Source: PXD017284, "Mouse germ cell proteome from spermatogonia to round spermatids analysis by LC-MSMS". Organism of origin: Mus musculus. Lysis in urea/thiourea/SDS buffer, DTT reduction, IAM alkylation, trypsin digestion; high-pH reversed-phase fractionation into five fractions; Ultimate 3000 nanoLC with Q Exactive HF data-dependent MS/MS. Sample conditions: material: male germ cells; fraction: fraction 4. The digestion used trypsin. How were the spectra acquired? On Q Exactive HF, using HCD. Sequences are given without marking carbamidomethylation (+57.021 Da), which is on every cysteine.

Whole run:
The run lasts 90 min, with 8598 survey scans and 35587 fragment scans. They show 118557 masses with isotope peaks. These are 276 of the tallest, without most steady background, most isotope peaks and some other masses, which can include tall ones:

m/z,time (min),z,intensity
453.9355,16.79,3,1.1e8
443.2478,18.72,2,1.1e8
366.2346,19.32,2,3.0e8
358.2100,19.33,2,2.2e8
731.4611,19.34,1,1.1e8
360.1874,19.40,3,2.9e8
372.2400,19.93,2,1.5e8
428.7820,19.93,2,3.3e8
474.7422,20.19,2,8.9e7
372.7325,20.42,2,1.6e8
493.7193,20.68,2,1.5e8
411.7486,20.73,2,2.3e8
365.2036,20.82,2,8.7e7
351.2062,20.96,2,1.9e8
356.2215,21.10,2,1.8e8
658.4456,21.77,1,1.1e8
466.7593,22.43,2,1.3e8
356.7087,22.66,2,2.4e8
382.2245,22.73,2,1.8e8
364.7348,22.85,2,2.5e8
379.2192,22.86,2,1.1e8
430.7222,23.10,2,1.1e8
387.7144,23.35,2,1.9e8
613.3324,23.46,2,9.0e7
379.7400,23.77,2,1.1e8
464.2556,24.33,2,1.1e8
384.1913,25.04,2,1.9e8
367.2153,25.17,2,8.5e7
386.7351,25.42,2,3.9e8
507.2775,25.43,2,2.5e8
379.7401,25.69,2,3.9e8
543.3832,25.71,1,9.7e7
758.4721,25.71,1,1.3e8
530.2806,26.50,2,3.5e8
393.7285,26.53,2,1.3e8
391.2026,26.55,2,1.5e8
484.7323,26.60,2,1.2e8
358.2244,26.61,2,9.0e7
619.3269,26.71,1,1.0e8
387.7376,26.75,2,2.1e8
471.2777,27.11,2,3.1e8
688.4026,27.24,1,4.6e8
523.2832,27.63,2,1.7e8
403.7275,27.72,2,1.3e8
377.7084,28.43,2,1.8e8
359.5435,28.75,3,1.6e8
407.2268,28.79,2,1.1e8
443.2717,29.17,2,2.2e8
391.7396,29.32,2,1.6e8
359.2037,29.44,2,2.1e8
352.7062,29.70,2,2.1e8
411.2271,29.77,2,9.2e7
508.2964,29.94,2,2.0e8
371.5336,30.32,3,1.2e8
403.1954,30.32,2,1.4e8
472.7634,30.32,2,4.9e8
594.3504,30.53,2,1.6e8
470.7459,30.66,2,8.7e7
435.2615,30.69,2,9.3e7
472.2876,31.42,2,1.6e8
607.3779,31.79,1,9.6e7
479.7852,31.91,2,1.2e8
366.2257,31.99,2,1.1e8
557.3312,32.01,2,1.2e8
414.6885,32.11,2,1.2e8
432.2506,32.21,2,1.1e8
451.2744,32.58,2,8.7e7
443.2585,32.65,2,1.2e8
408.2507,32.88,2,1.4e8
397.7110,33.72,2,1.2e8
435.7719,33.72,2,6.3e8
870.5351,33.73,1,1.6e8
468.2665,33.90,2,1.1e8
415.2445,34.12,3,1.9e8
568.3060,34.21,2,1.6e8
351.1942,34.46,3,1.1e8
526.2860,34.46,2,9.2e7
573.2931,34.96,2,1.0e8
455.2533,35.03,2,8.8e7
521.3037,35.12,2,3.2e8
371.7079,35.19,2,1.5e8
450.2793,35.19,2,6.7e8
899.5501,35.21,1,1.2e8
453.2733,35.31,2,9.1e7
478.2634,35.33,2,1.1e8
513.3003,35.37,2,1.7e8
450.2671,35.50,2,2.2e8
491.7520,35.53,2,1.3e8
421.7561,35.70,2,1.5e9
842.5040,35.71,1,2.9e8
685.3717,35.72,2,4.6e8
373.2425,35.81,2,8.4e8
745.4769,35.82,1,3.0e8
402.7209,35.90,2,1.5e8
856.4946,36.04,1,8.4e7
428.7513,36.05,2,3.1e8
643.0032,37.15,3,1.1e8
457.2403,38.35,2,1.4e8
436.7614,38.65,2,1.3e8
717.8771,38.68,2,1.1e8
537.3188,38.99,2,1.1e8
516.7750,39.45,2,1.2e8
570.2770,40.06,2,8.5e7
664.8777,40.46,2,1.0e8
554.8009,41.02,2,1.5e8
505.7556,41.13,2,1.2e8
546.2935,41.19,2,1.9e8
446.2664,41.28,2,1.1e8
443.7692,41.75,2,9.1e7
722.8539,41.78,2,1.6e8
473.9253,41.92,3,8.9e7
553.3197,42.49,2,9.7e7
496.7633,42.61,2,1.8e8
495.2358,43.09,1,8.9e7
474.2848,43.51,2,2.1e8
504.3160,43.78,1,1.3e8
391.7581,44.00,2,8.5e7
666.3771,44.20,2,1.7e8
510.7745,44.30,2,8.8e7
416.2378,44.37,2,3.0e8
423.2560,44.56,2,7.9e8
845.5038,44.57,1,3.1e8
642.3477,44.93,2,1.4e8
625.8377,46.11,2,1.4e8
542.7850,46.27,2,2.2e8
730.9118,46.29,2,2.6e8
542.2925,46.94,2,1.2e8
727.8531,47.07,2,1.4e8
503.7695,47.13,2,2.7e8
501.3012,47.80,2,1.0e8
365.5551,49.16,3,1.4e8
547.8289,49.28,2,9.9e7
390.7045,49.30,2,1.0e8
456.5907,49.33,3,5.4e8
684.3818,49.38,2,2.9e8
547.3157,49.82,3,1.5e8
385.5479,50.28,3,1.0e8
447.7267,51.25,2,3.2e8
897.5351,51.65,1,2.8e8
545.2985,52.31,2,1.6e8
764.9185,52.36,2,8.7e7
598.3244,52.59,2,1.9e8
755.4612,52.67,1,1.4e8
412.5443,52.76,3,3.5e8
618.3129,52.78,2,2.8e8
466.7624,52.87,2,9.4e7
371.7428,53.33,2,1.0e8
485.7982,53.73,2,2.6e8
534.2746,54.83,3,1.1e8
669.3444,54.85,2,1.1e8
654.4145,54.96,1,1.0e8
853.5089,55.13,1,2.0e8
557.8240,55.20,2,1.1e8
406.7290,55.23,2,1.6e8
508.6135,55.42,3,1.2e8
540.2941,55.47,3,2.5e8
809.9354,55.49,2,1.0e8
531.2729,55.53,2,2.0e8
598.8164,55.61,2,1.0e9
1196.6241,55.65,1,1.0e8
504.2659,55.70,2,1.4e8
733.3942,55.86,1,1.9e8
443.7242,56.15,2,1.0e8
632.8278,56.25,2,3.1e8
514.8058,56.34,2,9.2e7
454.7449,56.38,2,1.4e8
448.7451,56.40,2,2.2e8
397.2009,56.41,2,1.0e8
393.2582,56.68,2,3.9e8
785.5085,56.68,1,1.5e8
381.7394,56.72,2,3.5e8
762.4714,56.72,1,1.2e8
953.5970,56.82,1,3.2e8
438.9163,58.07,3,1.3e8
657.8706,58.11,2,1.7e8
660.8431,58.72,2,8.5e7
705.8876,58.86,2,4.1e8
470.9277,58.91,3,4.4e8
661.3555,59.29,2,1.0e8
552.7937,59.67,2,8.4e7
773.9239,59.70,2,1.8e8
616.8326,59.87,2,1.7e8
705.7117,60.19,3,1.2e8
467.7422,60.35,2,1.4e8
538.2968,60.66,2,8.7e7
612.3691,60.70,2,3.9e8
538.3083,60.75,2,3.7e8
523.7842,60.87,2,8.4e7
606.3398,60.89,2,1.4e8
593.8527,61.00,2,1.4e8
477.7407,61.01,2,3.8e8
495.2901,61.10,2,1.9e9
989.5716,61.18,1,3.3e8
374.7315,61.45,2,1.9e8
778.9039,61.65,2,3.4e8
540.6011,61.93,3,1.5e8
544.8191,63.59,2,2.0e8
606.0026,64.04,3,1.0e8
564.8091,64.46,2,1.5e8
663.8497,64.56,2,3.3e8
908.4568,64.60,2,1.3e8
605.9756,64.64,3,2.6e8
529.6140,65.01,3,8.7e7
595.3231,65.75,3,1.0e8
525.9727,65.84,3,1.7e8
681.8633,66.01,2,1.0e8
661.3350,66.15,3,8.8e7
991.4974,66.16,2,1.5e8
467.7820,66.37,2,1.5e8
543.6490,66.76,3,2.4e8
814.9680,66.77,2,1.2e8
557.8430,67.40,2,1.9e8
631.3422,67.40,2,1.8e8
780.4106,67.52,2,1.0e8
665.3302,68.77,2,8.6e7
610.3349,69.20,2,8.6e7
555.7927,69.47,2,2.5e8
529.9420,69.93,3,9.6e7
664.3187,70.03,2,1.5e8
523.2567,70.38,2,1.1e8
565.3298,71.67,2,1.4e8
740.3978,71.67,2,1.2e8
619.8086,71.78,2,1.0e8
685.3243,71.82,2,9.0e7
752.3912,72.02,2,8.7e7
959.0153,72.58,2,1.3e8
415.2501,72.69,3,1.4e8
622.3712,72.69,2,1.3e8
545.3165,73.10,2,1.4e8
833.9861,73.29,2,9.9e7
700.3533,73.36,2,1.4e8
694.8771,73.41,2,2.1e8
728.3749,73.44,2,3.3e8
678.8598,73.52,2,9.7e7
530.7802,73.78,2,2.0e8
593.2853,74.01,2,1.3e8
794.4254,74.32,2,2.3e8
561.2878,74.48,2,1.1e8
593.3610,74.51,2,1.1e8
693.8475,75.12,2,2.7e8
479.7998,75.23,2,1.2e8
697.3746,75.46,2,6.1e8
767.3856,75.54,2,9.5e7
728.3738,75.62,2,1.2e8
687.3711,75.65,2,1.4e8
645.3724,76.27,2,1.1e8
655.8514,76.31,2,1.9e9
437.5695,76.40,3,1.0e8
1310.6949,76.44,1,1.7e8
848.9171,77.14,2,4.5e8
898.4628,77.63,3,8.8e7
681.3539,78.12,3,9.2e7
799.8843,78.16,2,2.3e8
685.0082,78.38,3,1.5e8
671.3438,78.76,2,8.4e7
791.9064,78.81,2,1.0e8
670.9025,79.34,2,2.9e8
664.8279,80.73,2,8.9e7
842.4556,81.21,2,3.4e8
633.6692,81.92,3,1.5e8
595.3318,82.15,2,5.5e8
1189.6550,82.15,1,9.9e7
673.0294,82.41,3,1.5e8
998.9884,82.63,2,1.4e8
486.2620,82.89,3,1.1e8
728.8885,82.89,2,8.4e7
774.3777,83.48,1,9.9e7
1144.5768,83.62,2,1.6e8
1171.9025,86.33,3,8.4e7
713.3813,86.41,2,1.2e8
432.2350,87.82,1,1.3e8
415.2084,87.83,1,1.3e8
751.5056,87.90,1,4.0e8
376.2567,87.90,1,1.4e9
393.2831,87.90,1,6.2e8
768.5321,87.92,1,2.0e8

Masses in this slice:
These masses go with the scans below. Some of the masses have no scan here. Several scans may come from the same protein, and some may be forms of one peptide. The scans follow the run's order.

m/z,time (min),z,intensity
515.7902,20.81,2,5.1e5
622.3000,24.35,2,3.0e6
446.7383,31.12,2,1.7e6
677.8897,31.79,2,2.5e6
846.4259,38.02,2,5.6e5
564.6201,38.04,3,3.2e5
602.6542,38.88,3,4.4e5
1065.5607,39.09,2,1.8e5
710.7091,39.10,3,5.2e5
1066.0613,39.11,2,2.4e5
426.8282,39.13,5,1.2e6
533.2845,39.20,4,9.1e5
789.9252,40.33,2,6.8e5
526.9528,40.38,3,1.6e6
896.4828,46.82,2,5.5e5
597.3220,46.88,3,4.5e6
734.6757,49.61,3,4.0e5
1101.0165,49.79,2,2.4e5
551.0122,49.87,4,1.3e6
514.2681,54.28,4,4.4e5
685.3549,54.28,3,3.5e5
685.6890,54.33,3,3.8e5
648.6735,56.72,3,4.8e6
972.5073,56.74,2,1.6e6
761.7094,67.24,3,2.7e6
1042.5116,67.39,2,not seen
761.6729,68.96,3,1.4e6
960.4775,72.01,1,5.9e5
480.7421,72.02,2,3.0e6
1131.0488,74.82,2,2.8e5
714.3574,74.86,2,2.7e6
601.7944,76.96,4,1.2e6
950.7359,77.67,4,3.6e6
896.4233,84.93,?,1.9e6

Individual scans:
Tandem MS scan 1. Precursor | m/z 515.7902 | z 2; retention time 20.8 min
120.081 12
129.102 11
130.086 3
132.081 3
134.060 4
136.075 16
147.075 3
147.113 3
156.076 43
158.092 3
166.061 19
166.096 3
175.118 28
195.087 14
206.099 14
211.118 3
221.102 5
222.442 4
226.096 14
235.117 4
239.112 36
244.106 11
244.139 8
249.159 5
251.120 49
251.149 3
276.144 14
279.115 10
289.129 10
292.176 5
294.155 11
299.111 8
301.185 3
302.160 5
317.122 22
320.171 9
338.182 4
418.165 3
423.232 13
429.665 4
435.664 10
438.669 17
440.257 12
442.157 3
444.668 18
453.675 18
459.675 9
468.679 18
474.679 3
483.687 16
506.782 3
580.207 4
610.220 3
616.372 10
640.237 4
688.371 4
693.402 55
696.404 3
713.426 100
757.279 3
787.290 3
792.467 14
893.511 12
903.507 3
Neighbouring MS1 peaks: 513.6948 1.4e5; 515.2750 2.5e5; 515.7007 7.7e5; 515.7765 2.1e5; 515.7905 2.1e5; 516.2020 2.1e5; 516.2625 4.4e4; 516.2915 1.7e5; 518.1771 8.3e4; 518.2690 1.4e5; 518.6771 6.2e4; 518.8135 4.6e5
Explained peaks:
* 175.118 = y1+ +R
* 440.257 = y4+ +PPA
* 693.402 = y7+ +PGV
* 792.467 = y8+ +V
* 893.511 = y9+ +T
* 239.112 = b2+ +HT
* 338.182 = b3+ +V
* 688.371 = b7+
* 158.092 = y1-NH3+
* 423.232 = y4-NH3+
* 221.102 = b2-H2O+
* 320.171 = b3-H2O+
* 211.118 = a2+
* 506.782 = precursor-H2O++
Candidates, best first:
  HTVPGVPPAR: almost certain
Protein: Targeting protein for Xklp2 (Tpx2, A2APB8)

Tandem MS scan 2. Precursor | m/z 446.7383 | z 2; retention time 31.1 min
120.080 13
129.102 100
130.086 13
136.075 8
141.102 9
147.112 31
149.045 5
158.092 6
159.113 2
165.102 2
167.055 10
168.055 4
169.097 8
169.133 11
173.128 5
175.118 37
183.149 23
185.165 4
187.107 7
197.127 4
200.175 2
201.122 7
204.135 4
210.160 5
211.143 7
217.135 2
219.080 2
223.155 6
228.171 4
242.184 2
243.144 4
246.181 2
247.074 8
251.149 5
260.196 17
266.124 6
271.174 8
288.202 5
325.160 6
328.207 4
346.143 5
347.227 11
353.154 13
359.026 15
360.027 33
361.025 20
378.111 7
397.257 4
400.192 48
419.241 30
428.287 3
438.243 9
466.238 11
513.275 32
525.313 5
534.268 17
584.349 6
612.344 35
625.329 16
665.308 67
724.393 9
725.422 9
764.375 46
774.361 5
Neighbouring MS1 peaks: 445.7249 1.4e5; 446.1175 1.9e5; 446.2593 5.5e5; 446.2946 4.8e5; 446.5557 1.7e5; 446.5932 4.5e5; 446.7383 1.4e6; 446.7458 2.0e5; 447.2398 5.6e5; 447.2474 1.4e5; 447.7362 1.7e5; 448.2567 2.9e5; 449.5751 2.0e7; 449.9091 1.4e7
Explained peaks:
* 175.118 = y1+ +R
* 288.202 = y2+ +I
* 419.241 = y3+ +M
* 534.268 = y4+ +D
* 665.308 = y5+ +M
* 764.375 = y6+ +V
* 228.171 = b2+ +KV
* 158.092 = y1-NH3+
* 271.174 = y2-NH3+
* 210.160 = b2-H2O+
* 211.143 = b2-NH3+
* 200.175 = a2+
* 346.143 = internal VMD
* 378.111 = internal MDM
Candidates, best first:
  KVMDMIR: almost certain
Protein: Vacuolar protein sorting-associated protein 11 homolog (Vps11, Q91W86)

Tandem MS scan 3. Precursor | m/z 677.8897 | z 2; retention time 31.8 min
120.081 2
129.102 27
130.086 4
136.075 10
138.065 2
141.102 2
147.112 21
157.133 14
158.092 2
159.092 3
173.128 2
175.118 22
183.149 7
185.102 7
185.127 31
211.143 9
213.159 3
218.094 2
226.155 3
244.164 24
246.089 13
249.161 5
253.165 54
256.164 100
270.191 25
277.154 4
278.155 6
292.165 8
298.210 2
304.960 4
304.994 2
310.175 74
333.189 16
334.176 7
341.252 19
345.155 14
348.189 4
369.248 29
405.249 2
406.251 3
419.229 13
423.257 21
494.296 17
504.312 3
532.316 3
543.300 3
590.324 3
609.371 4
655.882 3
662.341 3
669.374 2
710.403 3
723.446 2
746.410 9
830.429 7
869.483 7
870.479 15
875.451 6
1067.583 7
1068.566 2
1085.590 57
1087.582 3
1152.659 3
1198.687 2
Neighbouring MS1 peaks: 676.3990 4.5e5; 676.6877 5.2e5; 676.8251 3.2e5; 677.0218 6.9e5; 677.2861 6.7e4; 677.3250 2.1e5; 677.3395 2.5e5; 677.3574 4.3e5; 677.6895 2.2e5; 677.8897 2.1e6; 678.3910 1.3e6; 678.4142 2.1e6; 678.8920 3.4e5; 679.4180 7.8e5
Explained peaks:
* 175.118 = y1+ +R
* 746.410 = y6+
* 875.451 = y7+ +E
* 1085.590 = y9+ +PL
* 543.300 = y9++
* 270.191 = b2+ +IR
* 609.371 = b5+ +PLE
* 1067.583 = b9+
* 158.092 = y1-NH3+
* 1068.566 = y9-NH3+
* 253.165 = b2-NH3+
* 669.374 = precursor-NH3++
Candidates, best first:
  IRPLETTQQIR: almost certain
Protein: Fanconi anemia group J protein homolog (Brip1, Q5SXJ3)

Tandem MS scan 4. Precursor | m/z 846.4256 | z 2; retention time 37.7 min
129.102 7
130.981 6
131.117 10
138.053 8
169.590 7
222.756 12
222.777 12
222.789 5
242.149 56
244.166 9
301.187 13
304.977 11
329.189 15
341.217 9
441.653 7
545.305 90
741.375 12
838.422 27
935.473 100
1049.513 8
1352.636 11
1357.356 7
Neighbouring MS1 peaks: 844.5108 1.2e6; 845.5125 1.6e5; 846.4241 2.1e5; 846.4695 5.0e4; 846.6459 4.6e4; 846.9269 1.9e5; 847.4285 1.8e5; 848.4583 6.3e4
Explained peaks:
* 329.189 = y3+ +PGR
* 741.375 = y7+
* 838.422 = y8+ +P
* 935.473 = y9+ +P
* 1049.513 = y10+ +N
* 242.149 = b2+ +IQ
* 341.217 = b3+ +V
Candidates, best first:
  IQVSSQNPPPSPMPGR: highly likely
Protein: Protein TANC1 (Tanc1, Q0VGY8)

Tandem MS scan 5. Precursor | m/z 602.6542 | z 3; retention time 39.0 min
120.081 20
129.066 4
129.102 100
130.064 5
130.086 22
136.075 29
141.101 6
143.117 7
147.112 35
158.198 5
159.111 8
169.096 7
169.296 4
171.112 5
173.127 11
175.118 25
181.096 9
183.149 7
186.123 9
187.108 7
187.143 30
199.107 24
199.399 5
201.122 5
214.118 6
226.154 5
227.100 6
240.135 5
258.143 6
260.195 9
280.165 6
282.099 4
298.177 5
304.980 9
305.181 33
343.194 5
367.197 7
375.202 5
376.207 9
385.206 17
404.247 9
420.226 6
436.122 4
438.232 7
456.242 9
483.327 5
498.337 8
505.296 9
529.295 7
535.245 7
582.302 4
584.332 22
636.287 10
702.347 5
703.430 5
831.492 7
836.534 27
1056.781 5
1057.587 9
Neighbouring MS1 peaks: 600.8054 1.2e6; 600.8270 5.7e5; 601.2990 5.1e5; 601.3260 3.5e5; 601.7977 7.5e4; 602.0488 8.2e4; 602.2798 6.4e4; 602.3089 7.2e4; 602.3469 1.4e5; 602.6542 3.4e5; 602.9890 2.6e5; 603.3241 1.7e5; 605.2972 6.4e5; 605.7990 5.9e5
Explained peaks:
* 147.112 = y1+ +K
* 260.195 = y2+ +L
* 187.143 = y3++ +L
* 703.430 = y6+ +TTQ
* 831.492 = y7+ +Q
* 1057.587 = y9+ +PE
* 529.295 = y9++
* 636.287 = b5+
* 129.102 = y1-H2O+
* 130.086 = y1-NH3+
* 483.327 = y4-H2O+
* 298.177 = b3-CH4SO+
Candidates, best first:
  TLM[+15.9949]HHIPEQTTQLLK: almost certain
Protein: Vacuolar protein sorting-associated protein 11 homolog (Vps11, Q91W86)

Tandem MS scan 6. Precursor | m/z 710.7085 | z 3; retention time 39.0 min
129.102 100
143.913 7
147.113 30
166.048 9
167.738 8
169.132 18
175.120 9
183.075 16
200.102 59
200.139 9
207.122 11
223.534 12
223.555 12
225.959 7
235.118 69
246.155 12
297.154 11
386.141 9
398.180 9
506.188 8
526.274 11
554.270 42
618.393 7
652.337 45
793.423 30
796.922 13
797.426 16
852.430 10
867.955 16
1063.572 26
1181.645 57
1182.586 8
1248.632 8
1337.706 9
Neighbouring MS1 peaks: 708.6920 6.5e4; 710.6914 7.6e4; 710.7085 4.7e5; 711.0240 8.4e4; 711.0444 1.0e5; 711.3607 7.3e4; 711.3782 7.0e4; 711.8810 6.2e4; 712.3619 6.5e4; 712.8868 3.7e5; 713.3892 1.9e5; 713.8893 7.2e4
Explained peaks:
* 175.120 = y1+ +R
* 246.155 = y2+ +A
* 793.423 = y7+
* 1181.645 = y10+ +PYK
* 867.955 = y15++
* 200.102 = b2+ +AQ
* 297.154 = b3+ +P
* 1337.706 = b12+
* 183.075 = b2-NH3+
* 398.180 = internal PHY
* 526.274 = internal YKPH
* 554.270 = internal PHYGV
Candidates, best first:
  AQPVPHYGVPYKPHIAEAR: highly likely
Protein: Targeting protein for Xklp2 (Tpx2, A2APB8)

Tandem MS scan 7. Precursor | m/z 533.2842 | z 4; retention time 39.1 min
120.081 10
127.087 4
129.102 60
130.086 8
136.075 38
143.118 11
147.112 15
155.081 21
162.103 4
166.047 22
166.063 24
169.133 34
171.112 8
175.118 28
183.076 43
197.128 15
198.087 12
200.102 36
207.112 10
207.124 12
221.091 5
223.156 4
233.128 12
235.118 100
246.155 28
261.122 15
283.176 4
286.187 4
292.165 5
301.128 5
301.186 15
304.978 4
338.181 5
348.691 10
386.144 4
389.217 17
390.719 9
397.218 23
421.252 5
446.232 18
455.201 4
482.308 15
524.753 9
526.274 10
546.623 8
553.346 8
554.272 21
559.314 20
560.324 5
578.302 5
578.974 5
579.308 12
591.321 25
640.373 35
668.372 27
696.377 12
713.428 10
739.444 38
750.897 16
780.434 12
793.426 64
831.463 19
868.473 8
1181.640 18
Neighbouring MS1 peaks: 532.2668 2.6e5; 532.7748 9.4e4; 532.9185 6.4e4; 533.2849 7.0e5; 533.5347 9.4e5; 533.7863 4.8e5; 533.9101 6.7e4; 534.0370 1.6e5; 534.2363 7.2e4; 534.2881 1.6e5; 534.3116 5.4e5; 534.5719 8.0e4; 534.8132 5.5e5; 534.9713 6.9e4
The same neutral mass as scan 6, at another charge and at about the same time. Shared peaks include scan 6's b2+, y1+, y2+, y7+ and y10+.
Explained peaks:
* 175.118 = y1+ +R
* 246.155 = y2+ +A
* 446.232 = y4+ +AE
* 559.314 = y5+ +I
* 696.377 = y6+ +H
* 348.691 = y6++
* 793.426 = y7+ +P
* 397.218 = y7++
* 1181.640 = y10+ +PYK
* 591.321 = y10++
* 750.897 = y13++ +YGV
* 546.623 = y14+++ +H
* 578.974 = y15+++ +P
* 200.102 = b2+ +AQ
* 183.076 = b2-NH3+
* 389.217 = internal PYK
* 455.201 = internal PHYG
* 526.274 = internal YKPH
* 554.272 = internal PHYGV
* 136.075 = imm(Y)
Candidates, best first:
  AQPVPHYGVPYKPHIAEAR: almost certain
Protein: Targeting protein for Xklp2 (Tpx2, A2APB8)

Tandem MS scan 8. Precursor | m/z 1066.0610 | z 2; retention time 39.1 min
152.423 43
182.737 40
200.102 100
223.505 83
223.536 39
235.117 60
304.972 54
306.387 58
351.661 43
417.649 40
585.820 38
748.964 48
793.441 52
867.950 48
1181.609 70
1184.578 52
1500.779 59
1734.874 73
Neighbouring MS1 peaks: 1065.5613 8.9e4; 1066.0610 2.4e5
Explained peaks:
* 1500.779 = y13+
* 1734.874 = y15+ +PH
* 867.950 = y15++
* 200.102 = b2+ +AQ
Candidates, best first:
  AQPVPHYGVPYKPHIAEAR at M+1: about even
Protein: Targeting protein for Xklp2 (Tpx2, A2APB8), if the peptide is right

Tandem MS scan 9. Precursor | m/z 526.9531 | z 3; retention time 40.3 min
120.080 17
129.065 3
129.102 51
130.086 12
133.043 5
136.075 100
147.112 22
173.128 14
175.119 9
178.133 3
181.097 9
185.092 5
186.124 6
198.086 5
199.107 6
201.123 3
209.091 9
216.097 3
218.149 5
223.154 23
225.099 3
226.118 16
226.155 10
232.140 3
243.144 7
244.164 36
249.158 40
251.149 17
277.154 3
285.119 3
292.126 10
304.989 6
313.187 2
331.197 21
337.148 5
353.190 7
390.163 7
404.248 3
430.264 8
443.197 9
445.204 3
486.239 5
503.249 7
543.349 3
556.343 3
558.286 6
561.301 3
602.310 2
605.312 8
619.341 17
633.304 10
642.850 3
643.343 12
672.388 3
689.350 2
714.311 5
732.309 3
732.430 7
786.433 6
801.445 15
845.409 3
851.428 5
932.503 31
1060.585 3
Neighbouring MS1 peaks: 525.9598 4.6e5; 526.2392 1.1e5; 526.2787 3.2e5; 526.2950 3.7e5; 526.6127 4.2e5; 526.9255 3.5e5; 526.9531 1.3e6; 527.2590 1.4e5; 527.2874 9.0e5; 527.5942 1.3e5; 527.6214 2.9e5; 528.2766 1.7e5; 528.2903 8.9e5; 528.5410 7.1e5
Explained peaks:
* 147.112 = y1+ +K
* 244.164 = y2+ +P
* 331.197 = y3+ +S
* 430.264 = y4+ +V
* 543.349 = y5+ +I
* 672.388 = y6+ +E
* 932.503 = y8+ +PY
* 277.154 = b2+ +LY
* 129.102 = y1-H2O+
* 130.086 = y1-NH3+
* 226.155 = y2-H2O+
* 313.187 = y3-H2O+
* 642.850 = y11-H2O++
* 643.343 = y11-NH3++
* 249.158 = a2+
* 185.092 = internal SP
* 243.144 = internal NK
* 292.126 = internal YQ
* 390.163 = internal PYE
* 503.249 = internal PYEI
* 689.350 = internal PYEIVS
* 136.075 = imm(Y)
Candidates, best first:
  LYQNKPYEIVSPK: almost certain
Protein: Zinc finger protein 318 (Znf318, Q99PP2)

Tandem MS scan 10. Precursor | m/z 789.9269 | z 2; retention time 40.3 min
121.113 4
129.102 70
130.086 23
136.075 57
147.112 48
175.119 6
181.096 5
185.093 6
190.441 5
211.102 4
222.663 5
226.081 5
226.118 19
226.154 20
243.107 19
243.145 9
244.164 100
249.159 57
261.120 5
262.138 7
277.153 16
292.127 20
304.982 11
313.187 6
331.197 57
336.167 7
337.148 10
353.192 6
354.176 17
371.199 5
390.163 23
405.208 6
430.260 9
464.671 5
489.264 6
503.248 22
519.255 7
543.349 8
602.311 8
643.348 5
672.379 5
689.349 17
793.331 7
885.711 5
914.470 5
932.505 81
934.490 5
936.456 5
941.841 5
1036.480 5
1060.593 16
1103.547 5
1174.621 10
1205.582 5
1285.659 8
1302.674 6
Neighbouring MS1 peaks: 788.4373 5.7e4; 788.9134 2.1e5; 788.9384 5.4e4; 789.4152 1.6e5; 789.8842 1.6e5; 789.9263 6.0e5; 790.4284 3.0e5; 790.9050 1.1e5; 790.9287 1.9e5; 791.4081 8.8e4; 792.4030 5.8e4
Same neutral mass as scan 9, at another charge and at about the same time. Shared peaks include scan 9's b2+, y1+, y2+, y3+, y4+, y5+, y6+ and y8+.
Explained peaks:
* 147.112 = y1+ +K
* 244.164 = y2+ +P
* 331.197 = y3+ +S
* 430.260 = y4+ +V
* 543.349 = y5+ +I
* 672.379 = y6+ +E
* 932.505 = y8+ +PY
* 1060.593 = y9+ +K
* 1174.621 = y10+ +N
* 1302.674 = y11+ +Q
* 277.153 = b2+ +LY
* 405.208 = b3+ +Q
* 519.255 = b4+ +N
* 129.102 = y1-H2O+
* 130.086 = y1-NH3+
* 226.154 = y2-H2O+
* 313.187 = y3-H2O+
* 1285.659 = y11-NH3+
* 643.348 = y11-NH3++
* 249.159 = a2+
* 185.093 = internal SP
* 243.107 = internal QN
* 243.145 = internal NK
* 261.120 = internal PY
* 292.127 = internal YQ
* 371.199 = internal QNK
* 390.163 = internal PYE
* 503.248 = internal PYEI
* 602.311 = internal PYEIV
* 689.349 = internal PYEIVS
* 136.075 = imm(Y)
Candidates, best first:
  LYQNKPYEIVSPK: almost certain
Protein: Zinc finger protein 318 (Znf318, Q99PP2)

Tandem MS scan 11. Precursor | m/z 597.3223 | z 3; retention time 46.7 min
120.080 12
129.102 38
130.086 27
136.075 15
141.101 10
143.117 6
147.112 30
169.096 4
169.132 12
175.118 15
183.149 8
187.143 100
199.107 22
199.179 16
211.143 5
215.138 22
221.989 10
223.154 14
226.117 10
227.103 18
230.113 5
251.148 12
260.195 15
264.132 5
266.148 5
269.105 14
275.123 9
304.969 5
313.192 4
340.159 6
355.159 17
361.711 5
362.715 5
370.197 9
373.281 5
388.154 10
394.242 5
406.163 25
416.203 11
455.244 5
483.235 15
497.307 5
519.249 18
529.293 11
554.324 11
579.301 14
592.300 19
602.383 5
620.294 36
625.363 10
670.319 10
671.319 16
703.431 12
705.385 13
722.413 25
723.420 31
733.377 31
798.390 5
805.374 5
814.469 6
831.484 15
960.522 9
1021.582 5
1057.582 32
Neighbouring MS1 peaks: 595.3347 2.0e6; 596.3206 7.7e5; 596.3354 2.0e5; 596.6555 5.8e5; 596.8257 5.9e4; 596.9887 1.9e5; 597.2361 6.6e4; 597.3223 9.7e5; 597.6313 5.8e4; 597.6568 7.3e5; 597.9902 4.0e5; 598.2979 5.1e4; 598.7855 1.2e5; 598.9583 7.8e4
Relative to scan 5, the neutral mass is about 16.00 Da lighter. Recurring here: scan 5's y1+, y2+, y3++, y6+, y7+, y9+ and y9++. Shifted by that mass: that scan's b5+ to 620.294.
Explained peaks:
* 147.112 = y1+ +K
* 260.195 = y2+ +L
* 373.281 = y3+ +L
* 187.143 = y3++
* 602.383 = y5+ +TQ
* 703.431 = y6+ +T
* 831.484 = y7+ +Q
* 960.522 = y8+ +E
* 1057.582 = y9+ +P
* 529.293 = y9++
* 215.138 = b2+ +TL
* 483.235 = b4+ +MH
* 620.294 = b5+ +H
* 733.377 = b6+ +I
* 129.102 = y1-H2O+
* 130.086 = y1-NH3+
* 814.469 = y7-NH3+
* 455.244 = a4+
* 592.300 = a5+
* 705.385 = a6+
* 183.149 = internal IP-CO
* 199.107 = internal PE-CO
* 211.143 = internal IP
* 223.154 = internal HI-CO
* 227.103 = internal PE
* 230.113 = internal QT
* 251.148 = internal HI
* 269.105 = internal MH
* 275.123 = internal HH
* 355.159 = internal PEQ
* 406.163 = internal MHH
* 519.249 = internal LMHH
Candidates, best first:
  TLMHHIPEQTTQLLK: almost certain
Protein: Vacuolar protein sorting-associated protein 11 homolog (Vps11, Q91W86)
Apparently also in the isolation window: M[+15.9949]EKPPAPPSLPAGPPGVK, 3+, precursor 595.99. Ions: y5+ 497.307, y6+ 554.324, y7+ 625.363, b6+ 670.319, y8+ 722.413

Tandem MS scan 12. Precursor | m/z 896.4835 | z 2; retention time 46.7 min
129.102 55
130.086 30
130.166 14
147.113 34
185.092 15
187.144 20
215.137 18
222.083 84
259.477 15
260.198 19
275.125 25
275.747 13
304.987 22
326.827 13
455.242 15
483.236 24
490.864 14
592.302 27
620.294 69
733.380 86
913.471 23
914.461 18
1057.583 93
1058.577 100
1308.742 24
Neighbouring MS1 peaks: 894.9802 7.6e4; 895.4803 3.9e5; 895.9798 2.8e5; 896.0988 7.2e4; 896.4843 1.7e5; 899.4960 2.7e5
Explained peaks:
* 147.113 = y1+ +K
* 260.198 = y2+ +L
* 1057.583 = y9+
* 215.137 = b2+ +TL
* 483.236 = b4+ +MH
* 620.294 = b5+ +H
* 733.380 = b6+ +I
* 129.102 = y1-H2O+
* 130.086 = y1-NH3+
* 187.144 = a2+
* 455.242 = a4+
* 592.302 = a5+
* 275.125 = internal HH
* 1058.577 = y9+ isotope
Candidates, best first:
  TLMHHIPEQTTQLLK at M+2: highly likely
Protein: Vacuolar protein sorting-associated protein 11 homolog (Vps11, Q91W86)

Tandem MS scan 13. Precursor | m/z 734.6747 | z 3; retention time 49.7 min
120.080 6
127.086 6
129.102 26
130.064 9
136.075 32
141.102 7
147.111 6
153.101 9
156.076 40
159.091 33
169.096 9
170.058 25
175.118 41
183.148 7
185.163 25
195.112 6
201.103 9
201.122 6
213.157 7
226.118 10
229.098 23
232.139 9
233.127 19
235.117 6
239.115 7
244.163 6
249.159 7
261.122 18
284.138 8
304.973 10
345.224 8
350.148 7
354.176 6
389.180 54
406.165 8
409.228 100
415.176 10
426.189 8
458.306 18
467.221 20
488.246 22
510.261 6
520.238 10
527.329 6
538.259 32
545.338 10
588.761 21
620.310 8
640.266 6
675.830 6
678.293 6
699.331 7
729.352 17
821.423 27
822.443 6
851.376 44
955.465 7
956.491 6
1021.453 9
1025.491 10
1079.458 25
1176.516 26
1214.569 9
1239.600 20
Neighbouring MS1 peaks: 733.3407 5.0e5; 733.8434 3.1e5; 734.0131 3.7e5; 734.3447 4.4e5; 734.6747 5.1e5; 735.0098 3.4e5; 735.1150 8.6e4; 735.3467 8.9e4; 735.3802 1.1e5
Explained peaks:
* 175.118 = y1+ +R
* 409.228 = y3+ +PH
* 821.423 = y7+
* 1239.600 = y11+
* 620.310 = y11++
* 284.138 = b2+ +WP
* 415.176 = b3+ +M
* 354.176 = y6-NH3++
* 675.830 = y12-H2O++
* 136.075 = imm(Y)
* 159.091 = imm(W)
Candidates, best first:
  WPMYPASQ[+0.9840]PPSHPLSDPHR at M+1: about even
Protein: Zinc finger protein 318 (Znf318, Q99PP2), if the peptide is right

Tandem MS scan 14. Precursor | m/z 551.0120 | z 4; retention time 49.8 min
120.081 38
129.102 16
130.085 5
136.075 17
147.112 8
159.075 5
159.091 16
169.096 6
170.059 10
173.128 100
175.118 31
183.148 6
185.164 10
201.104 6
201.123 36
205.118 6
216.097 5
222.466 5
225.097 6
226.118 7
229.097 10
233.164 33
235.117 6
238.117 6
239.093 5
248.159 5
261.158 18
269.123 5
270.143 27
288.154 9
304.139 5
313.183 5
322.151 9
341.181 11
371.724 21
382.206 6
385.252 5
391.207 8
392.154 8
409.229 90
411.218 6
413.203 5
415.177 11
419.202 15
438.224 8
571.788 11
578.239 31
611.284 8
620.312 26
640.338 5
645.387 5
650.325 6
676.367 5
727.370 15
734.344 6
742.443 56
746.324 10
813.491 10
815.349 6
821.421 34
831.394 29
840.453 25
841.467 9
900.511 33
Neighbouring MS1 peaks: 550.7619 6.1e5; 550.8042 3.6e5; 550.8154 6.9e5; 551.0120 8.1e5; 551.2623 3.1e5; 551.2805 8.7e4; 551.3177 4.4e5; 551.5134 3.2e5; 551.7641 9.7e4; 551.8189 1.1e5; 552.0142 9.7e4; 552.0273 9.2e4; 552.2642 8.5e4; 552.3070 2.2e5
Explained peaks:
* 175.118 = y1+ +R
* 409.229 = y3+ +PH
* 205.118 = y3++
* 611.284 = y5+ +SD
* 821.421 = y7+ +PL
* 411.218 = y7++
* 571.788 = y10++ +PSH
* 620.312 = y11++ +P
* 415.177 = b3+ +WPM
* 578.239 = b4+ +Y
* 746.324 = b6+ +PA
* 815.349 = b7-H2O+
* 304.139 = internal PSH-H2O
* 322.151 = internal PSH
* 413.203 = internal PLSD
* 419.202 = internal PPSH
* 136.075 = imm(Y)
* 159.091 = imm(W)
Candidates, best first:
  WPMYPASQPPSHPLSDPHR at M+1: almost certain
Protein: Zinc finger protein 318 (Znf318, Q99PP2)

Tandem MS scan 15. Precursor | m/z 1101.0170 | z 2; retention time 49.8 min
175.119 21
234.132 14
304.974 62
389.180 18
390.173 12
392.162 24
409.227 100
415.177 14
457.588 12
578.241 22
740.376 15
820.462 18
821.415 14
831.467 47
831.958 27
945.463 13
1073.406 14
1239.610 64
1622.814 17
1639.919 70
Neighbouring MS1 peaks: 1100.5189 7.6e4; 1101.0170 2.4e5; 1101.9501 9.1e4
Explained peaks:
* 175.119 = y1+ +R
* 409.227 = y3+ +PH
* 821.415 = y7+
* 1239.610 = y11+
* 1622.814 = y15+
* 415.177 = b3+ +WPM
* 578.241 = b4+ +Y
* 392.162 = internal PMY
Candidates, best first:
  WPMYPASQPPSHPLSDPHR at M+1: highly likely
Protein: Zinc finger protein 318 (Znf318, Q99PP2)

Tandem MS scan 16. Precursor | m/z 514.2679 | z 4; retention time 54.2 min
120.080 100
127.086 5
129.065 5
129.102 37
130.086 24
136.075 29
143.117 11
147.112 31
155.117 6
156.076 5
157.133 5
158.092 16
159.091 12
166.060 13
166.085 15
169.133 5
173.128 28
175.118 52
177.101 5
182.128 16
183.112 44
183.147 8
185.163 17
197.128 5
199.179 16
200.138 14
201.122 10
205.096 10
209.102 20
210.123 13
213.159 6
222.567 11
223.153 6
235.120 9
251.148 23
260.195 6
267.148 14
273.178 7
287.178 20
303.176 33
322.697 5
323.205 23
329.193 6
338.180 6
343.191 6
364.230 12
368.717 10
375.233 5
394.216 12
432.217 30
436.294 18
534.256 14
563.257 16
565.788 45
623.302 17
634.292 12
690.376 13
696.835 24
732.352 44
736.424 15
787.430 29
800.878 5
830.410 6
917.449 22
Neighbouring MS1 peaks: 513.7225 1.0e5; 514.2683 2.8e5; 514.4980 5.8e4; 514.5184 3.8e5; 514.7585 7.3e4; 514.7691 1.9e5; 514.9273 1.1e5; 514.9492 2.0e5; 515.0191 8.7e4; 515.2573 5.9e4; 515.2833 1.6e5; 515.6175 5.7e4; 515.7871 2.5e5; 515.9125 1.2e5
Explained peaks:
* 175.118 = y1+ +R
* 303.176 = y3+ +GA
* 432.217 = y4+ +E
* 563.257 = y5+ +M
* 634.292 = y6+ +A
* 917.449 = y9+ +PSV
* 565.788 = y11++ +GR
* 623.302 = y12++ +D
* 696.835 = y13++ +F
* 732.352 = y14++ +A
* 800.878 = y15++ +H
* 534.256 = y15+++
* 158.092 = y1-NH3+
* 210.123 = b2-H2O+
* 323.205 = b3-H2O+
* 436.294 = b4-H2O+
* 287.178 = b5-H2O++
* 322.697 = b6-H2O++
* 200.138 = a2+
* 129.065 = internal GA
* 185.163 = internal VL-CO
* 209.102 = internal HA
* 213.159 = internal VL
* 223.153 = internal LH-CO
* 251.148 = internal LH
* 364.230 = internal LLH
* 120.080 = imm(F)
Candidates, best first:
  QVLLHAFDGRPSVAMEGAR: almost certain
Protein: TatD DNase domain containing 3 (Tatdn3, E9QL22)

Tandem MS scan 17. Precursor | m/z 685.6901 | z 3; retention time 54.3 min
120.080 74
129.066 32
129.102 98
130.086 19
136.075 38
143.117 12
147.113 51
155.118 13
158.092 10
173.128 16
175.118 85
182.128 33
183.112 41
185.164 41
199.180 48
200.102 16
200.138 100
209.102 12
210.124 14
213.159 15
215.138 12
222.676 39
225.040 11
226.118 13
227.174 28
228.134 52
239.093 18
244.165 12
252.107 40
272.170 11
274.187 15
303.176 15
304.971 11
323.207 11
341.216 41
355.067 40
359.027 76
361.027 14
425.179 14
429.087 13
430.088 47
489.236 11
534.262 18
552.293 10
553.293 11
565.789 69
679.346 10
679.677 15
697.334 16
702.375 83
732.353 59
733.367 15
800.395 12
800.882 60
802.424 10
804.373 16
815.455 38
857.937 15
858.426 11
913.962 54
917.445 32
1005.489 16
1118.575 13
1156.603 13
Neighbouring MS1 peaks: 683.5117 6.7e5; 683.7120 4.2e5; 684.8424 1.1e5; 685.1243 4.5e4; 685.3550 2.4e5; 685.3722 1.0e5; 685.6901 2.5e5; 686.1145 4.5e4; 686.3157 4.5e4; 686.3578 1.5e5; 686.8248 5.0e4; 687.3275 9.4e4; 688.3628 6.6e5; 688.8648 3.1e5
Explained peaks:
* 175.118 = y1+ +R
* 303.176 = y3+ +GA
* 733.367 = y7+
* 917.445 = y9+ +PS
* 565.789 = y11++ +GR
* 732.353 = y14++ +AFD
* 800.882 = y15++ +H
* 913.962 = y17++ +LL
* 228.134 = b2+ +QV
* 341.216 = b3+ +L
* 158.092 = y1-NH3+
* 210.124 = b2-H2O+
* 323.207 = b3-H2O+
* 702.375 = b13-NH3++
* 200.138 = a2+
* 679.346 = precursor-H2O+++
* 679.677 = precursor-NH3+++
* 129.066 = internal GA
* 185.164 = internal VL-CO
* 199.180 = internal LL-CO
* 209.102 = internal HA
* 213.159 = internal VL
* 227.174 = internal LL
* 120.080 = imm(F)
Candidates, best first:
  QVLLHAFDGRPSVAMEGAR at M+1: almost certain
Protein: TatD DNase domain containing 3 (Tatdn3, E9QL22)

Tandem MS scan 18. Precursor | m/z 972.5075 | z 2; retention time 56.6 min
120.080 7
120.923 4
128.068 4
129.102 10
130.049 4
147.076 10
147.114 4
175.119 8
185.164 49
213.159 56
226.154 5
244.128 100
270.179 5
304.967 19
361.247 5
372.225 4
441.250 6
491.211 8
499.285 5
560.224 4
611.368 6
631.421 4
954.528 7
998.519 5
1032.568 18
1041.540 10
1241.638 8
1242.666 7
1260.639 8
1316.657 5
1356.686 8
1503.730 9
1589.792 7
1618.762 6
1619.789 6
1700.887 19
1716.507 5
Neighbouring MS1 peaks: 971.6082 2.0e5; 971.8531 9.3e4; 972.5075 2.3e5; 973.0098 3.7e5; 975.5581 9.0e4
Explained peaks:
* 147.076 = y1+ +Q
* 244.128 = y2+ +P
* 372.225 = y3+ +K
* 1041.540 = y9+
* 1241.638 = y11+ +SI
* 1356.686 = y12+ +D
* 1503.730 = y13+ +F
* 1618.762 = y14+ +D
* 213.159 = b2+ +IV
* 1260.639 = b11+
* 1700.887 = b15+
* 130.049 = y1-NH3+
* 1242.666 = b11-H2O+
* 185.164 = a2+
* 226.154 = internal KP
* 491.211 = internal IDFD
* 120.080 = imm(F)
Candidates, best first:
  IVIDFDSINSRPSQKPQ: almost certain
Protein: Deoxycytidylate deaminase (Dctd, Q8K2D6)

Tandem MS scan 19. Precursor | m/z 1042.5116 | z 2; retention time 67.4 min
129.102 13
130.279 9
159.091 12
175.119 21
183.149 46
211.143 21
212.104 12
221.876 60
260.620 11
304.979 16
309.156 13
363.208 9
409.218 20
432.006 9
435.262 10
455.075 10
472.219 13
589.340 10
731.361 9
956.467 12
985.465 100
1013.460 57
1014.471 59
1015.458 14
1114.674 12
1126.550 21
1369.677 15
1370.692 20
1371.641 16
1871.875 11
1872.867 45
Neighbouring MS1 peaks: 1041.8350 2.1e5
Explained peaks:
* 175.119 = y1+ +R
* 409.218 = y3+ +AY
* 1013.460 = y9+
* 1126.550 = y10+ +I
* 1369.677 = y13+ +GSV
* 1872.867 = y17+
* 985.465 = y18++ +P
* 211.143 = b2+ +IP
* 183.149 = a2+
* 1014.471 = y9+ isotope
* 1370.692 = y13+ isotope
Candidates, best first:
  IPPN[+0.9840]YQGSVIPSASFDAYR at M+1: about even
  IPPNYQGSVIPSASFDAYR at M+2: less likely
  IPPNYQ[+0.9840]GSVIPSASFDAYR at M+1: less likely
Either deamidation, or the instrument picked a heavier isotope.
Protein: Zinc finger protein 318 (Znf318, Q99PP2)

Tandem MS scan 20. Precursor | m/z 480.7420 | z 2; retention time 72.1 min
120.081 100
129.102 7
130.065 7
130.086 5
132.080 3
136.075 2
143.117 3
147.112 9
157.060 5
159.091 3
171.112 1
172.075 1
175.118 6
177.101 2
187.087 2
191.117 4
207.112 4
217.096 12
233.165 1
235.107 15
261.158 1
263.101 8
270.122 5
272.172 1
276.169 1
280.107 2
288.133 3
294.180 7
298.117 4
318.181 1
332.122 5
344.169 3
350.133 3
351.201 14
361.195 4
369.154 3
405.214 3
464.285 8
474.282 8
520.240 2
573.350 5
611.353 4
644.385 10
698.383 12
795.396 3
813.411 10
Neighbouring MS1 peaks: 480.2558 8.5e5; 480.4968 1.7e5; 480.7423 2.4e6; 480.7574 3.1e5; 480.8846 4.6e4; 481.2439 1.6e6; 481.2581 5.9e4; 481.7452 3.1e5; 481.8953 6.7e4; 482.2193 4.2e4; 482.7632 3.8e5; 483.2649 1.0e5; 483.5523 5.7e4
Explained peaks:
* 147.112 = y1+ +K
* 294.180 = y2+ +F
* 351.201 = y3+ +G
* 464.285 = y4+ +L
* 611.353 = y5+ +F
* 698.383 = y6+ +S
* 813.411 = y7+ +D
* 263.101 = b2+ +FD
* 350.133 = b3+ +S
* 129.102 = y1-H2O+
* 130.086 = y1-NH3+
* 276.169 = y2-H2O+
* 795.396 = y7-H2O+
* 332.122 = b3-H2O+
* 235.107 = a2+
* 143.117 = internal LG-CO
* 171.112 = internal LG
* 233.165 = internal FL-CO
* 261.158 = internal FL
* 318.181 = internal FLG
* 405.214 = internal SFLG
* 120.081 = imm(F)
Candidates, best first:
  FDSFLGFK: almost certain
Protein: Zinc finger protein 318 (Znf318, Q99PP2)

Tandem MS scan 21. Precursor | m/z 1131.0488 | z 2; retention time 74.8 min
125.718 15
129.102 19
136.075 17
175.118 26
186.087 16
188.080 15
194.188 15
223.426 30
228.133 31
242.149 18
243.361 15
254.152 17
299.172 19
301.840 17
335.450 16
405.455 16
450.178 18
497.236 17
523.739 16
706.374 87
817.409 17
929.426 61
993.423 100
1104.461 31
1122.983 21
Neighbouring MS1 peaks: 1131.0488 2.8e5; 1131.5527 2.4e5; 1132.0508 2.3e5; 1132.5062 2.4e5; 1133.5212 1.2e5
Explained peaks: nothing assigned
Candidates, best first: none found

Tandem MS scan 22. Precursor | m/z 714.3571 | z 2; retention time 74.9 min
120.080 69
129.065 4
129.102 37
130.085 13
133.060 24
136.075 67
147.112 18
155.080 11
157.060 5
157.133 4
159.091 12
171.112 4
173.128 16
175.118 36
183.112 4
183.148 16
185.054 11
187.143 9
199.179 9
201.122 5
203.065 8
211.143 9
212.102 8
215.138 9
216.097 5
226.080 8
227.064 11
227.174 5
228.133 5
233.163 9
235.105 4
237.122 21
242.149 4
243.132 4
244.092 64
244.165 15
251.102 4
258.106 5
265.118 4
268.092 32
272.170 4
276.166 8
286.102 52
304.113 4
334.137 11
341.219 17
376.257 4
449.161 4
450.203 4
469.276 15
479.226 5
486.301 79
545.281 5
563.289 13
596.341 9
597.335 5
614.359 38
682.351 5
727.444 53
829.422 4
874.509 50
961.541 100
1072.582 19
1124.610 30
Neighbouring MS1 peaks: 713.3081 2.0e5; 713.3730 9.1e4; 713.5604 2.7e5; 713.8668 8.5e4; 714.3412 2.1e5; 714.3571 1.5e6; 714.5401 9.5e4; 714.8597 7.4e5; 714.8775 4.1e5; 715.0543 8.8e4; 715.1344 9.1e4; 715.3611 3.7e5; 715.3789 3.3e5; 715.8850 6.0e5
Explained peaks:
* 175.118 = y1+ +R
* 276.166 = y2+ +T
* 486.301 = y4+ +PL
* 614.359 = y5+ +Q
* 727.444 = y6+ +L
* 874.509 = y7+ +F
* 961.541 = y8+ +S
* 1124.610 = y9+ +Y
* 203.065 = b2+ +DS
* 304.113 = b3+ +T
* 469.276 = y4-NH3+
* 597.335 = y5-NH3+
* 185.054 = b2-H2O+
* 286.102 = b3-H2O+
* 449.161 = b4-H2O+
* 183.148 = internal PL-CO
* 187.143 = internal LT-CO
* 211.143 = internal PL
* 215.138 = internal LT
* 235.105 = internal SF
* 237.122 = internal TY-CO
* 242.149 = internal LQ
* 251.102 = internal YS
* 265.118 = internal TY
* 120.080 = imm(F)
* 136.075 = imm(Y)
Candidates, best first:
  DSTYSFLQPLTR: almost certain
Protein: Zinc finger protein 318 (Znf318, Q99PP2)

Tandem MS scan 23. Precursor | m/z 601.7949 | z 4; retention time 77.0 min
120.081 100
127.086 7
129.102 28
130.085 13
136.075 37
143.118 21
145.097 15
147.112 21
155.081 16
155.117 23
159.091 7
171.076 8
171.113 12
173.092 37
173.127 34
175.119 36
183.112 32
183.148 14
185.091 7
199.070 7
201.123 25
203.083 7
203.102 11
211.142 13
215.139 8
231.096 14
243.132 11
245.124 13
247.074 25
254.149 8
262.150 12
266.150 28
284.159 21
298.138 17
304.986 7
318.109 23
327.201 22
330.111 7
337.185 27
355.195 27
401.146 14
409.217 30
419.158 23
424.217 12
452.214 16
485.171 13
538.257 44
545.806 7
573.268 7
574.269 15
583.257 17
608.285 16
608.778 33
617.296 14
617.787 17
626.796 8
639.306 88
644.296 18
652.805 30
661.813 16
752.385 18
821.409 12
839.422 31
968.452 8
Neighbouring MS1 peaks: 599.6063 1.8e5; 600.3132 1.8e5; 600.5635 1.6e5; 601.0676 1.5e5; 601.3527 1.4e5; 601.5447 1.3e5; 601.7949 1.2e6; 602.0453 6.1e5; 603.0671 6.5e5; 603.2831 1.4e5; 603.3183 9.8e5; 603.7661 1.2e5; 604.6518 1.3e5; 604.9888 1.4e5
Explained peaks:
* 175.119 = y1+ +R
* 262.150 = y2+ +S
* 409.217 = y3+ +F
* 538.257 = y4+ +E
* 639.306 = y5+ +T
* 752.385 = y6+ +L
* 839.422 = y7+ +S
* 968.452 = y8+ +E
* 661.813 = b12++
* 245.124 = y2-NH3+
* 821.409 = y7-H2O+
* 574.269 = b10-NH3++
* 617.296 = b11-H2O++
* 617.787 = b11-NH3++
* 652.805 = b12-H2O++
* 120.081 = imm(F)
Candidates, best first:
  QQIQHHSSFASALESLTEFSR at M+1: highly likely
Protein: Fanconi anemia group J protein homolog (Brip1, Q5SXJ3)

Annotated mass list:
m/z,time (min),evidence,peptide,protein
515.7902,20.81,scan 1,HTVPGVPPAR,Tpx2
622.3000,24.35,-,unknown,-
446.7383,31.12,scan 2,KVMDMIR,Vps11
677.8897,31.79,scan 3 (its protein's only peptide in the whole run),IRPLETTQQIR,Brip1 (rests on one peptide)
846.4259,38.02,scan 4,IQVSSQNPPPSPMPGR,Tanc1
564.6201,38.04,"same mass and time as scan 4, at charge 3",IQVSSQNPPPSPMPGR,Tanc1
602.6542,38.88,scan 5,TLM[+15.9949]HHIPEQTTQLLK,Vps11
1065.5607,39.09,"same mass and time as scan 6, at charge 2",AQPVPHYGVPYKPHIAEAR,Tpx2
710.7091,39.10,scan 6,AQPVPHYGVPYKPHIAEAR,Tpx2
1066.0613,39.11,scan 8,AQPVPHYGVPYKPHIAEAR at M+1 (uncertain),"Tpx2, if the peptide is right"
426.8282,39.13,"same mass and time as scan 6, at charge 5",AQPVPHYGVPYKPHIAEAR,Tpx2
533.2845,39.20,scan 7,AQPVPHYGVPYKPHIAEAR,Tpx2
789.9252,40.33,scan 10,LYQNKPYEIVSPK,Znf318
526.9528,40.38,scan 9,LYQNKPYEIVSPK,Znf318
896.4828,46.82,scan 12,TLMHHIPEQTTQLLK at M+2,Vps11
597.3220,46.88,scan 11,TLMHHIPEQTTQLLK,Vps11
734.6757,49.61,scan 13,WPMYPASQ[+0.9840]PPSHPLSDPHR at M+1 (only a guess),"Znf318, if the peptide is right"
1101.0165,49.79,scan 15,WPMYPASQPPSHPLSDPHR at M+1,Znf318
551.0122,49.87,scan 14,WPMYPASQPPSHPLSDPHR at M+1,Znf318
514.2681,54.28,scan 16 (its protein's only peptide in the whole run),QVLLHAFDGRPSVAMEGAR,Tatdn3 (rests on one peptide)
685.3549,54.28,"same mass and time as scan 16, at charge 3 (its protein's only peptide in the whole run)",QVLLHAFDGRPSVAMEGAR,Tatdn3 (rests on one peptide)
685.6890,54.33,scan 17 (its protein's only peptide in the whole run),QVLLHAFDGRPSVAMEGAR at M+1,Tatdn3 (rests on one peptide)
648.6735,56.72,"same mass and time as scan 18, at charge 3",IVIDFDSINSRPSQKPQ,Dctd
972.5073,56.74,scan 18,IVIDFDSINSRPSQKPQ,Dctd
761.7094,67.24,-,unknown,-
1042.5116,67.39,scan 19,IPPN[+0.9840]YQGSVIPSASFDAYR at M+1 (uncertain),Znf318
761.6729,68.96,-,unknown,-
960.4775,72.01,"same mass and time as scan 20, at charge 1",FDSFLGFK,Znf318
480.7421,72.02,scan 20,FDSFLGFK,Znf318
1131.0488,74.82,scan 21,unknown,-
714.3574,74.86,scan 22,DSTYSFLQPLTR,Znf318
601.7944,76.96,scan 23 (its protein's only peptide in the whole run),QQIQHHSSFASALESLTEFSR at M+1,Brip1 (rests on one peptide)
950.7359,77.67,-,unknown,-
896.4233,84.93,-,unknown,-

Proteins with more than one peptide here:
- Scans 1, 6 and 7: 2 peptides of Targeting protein for Xklp2 (Tpx2, A2APB8). These scans cover residues 196-205 and 512-530 of its 745 residues. Scan 8 may belong here too.
- Scans 2, 5, 11 and 12: 2 peptides of Vacuolar protein sorting-associated protein 11 homolog (Vps11, Q91W86). These scans cover residues 551-565 and 866-872 of its 941 residues.
- Scans 3 and 23: 2 peptides of Fanconi anemia group J protein homolog (Brip1, Q5SXJ3). These scans cover residues 161-171 and 869-889 of its 1174 residues.
- Scans 9, 10, 14, 15, 19, 20 and 22: 5 peptides of Zinc finger protein 318 (Znf318, Q99PP2). These scans cover residues 500-507, 797-815, 825-843 and 1695-1719 of its 2237 residues. Scan 13 may belong here too.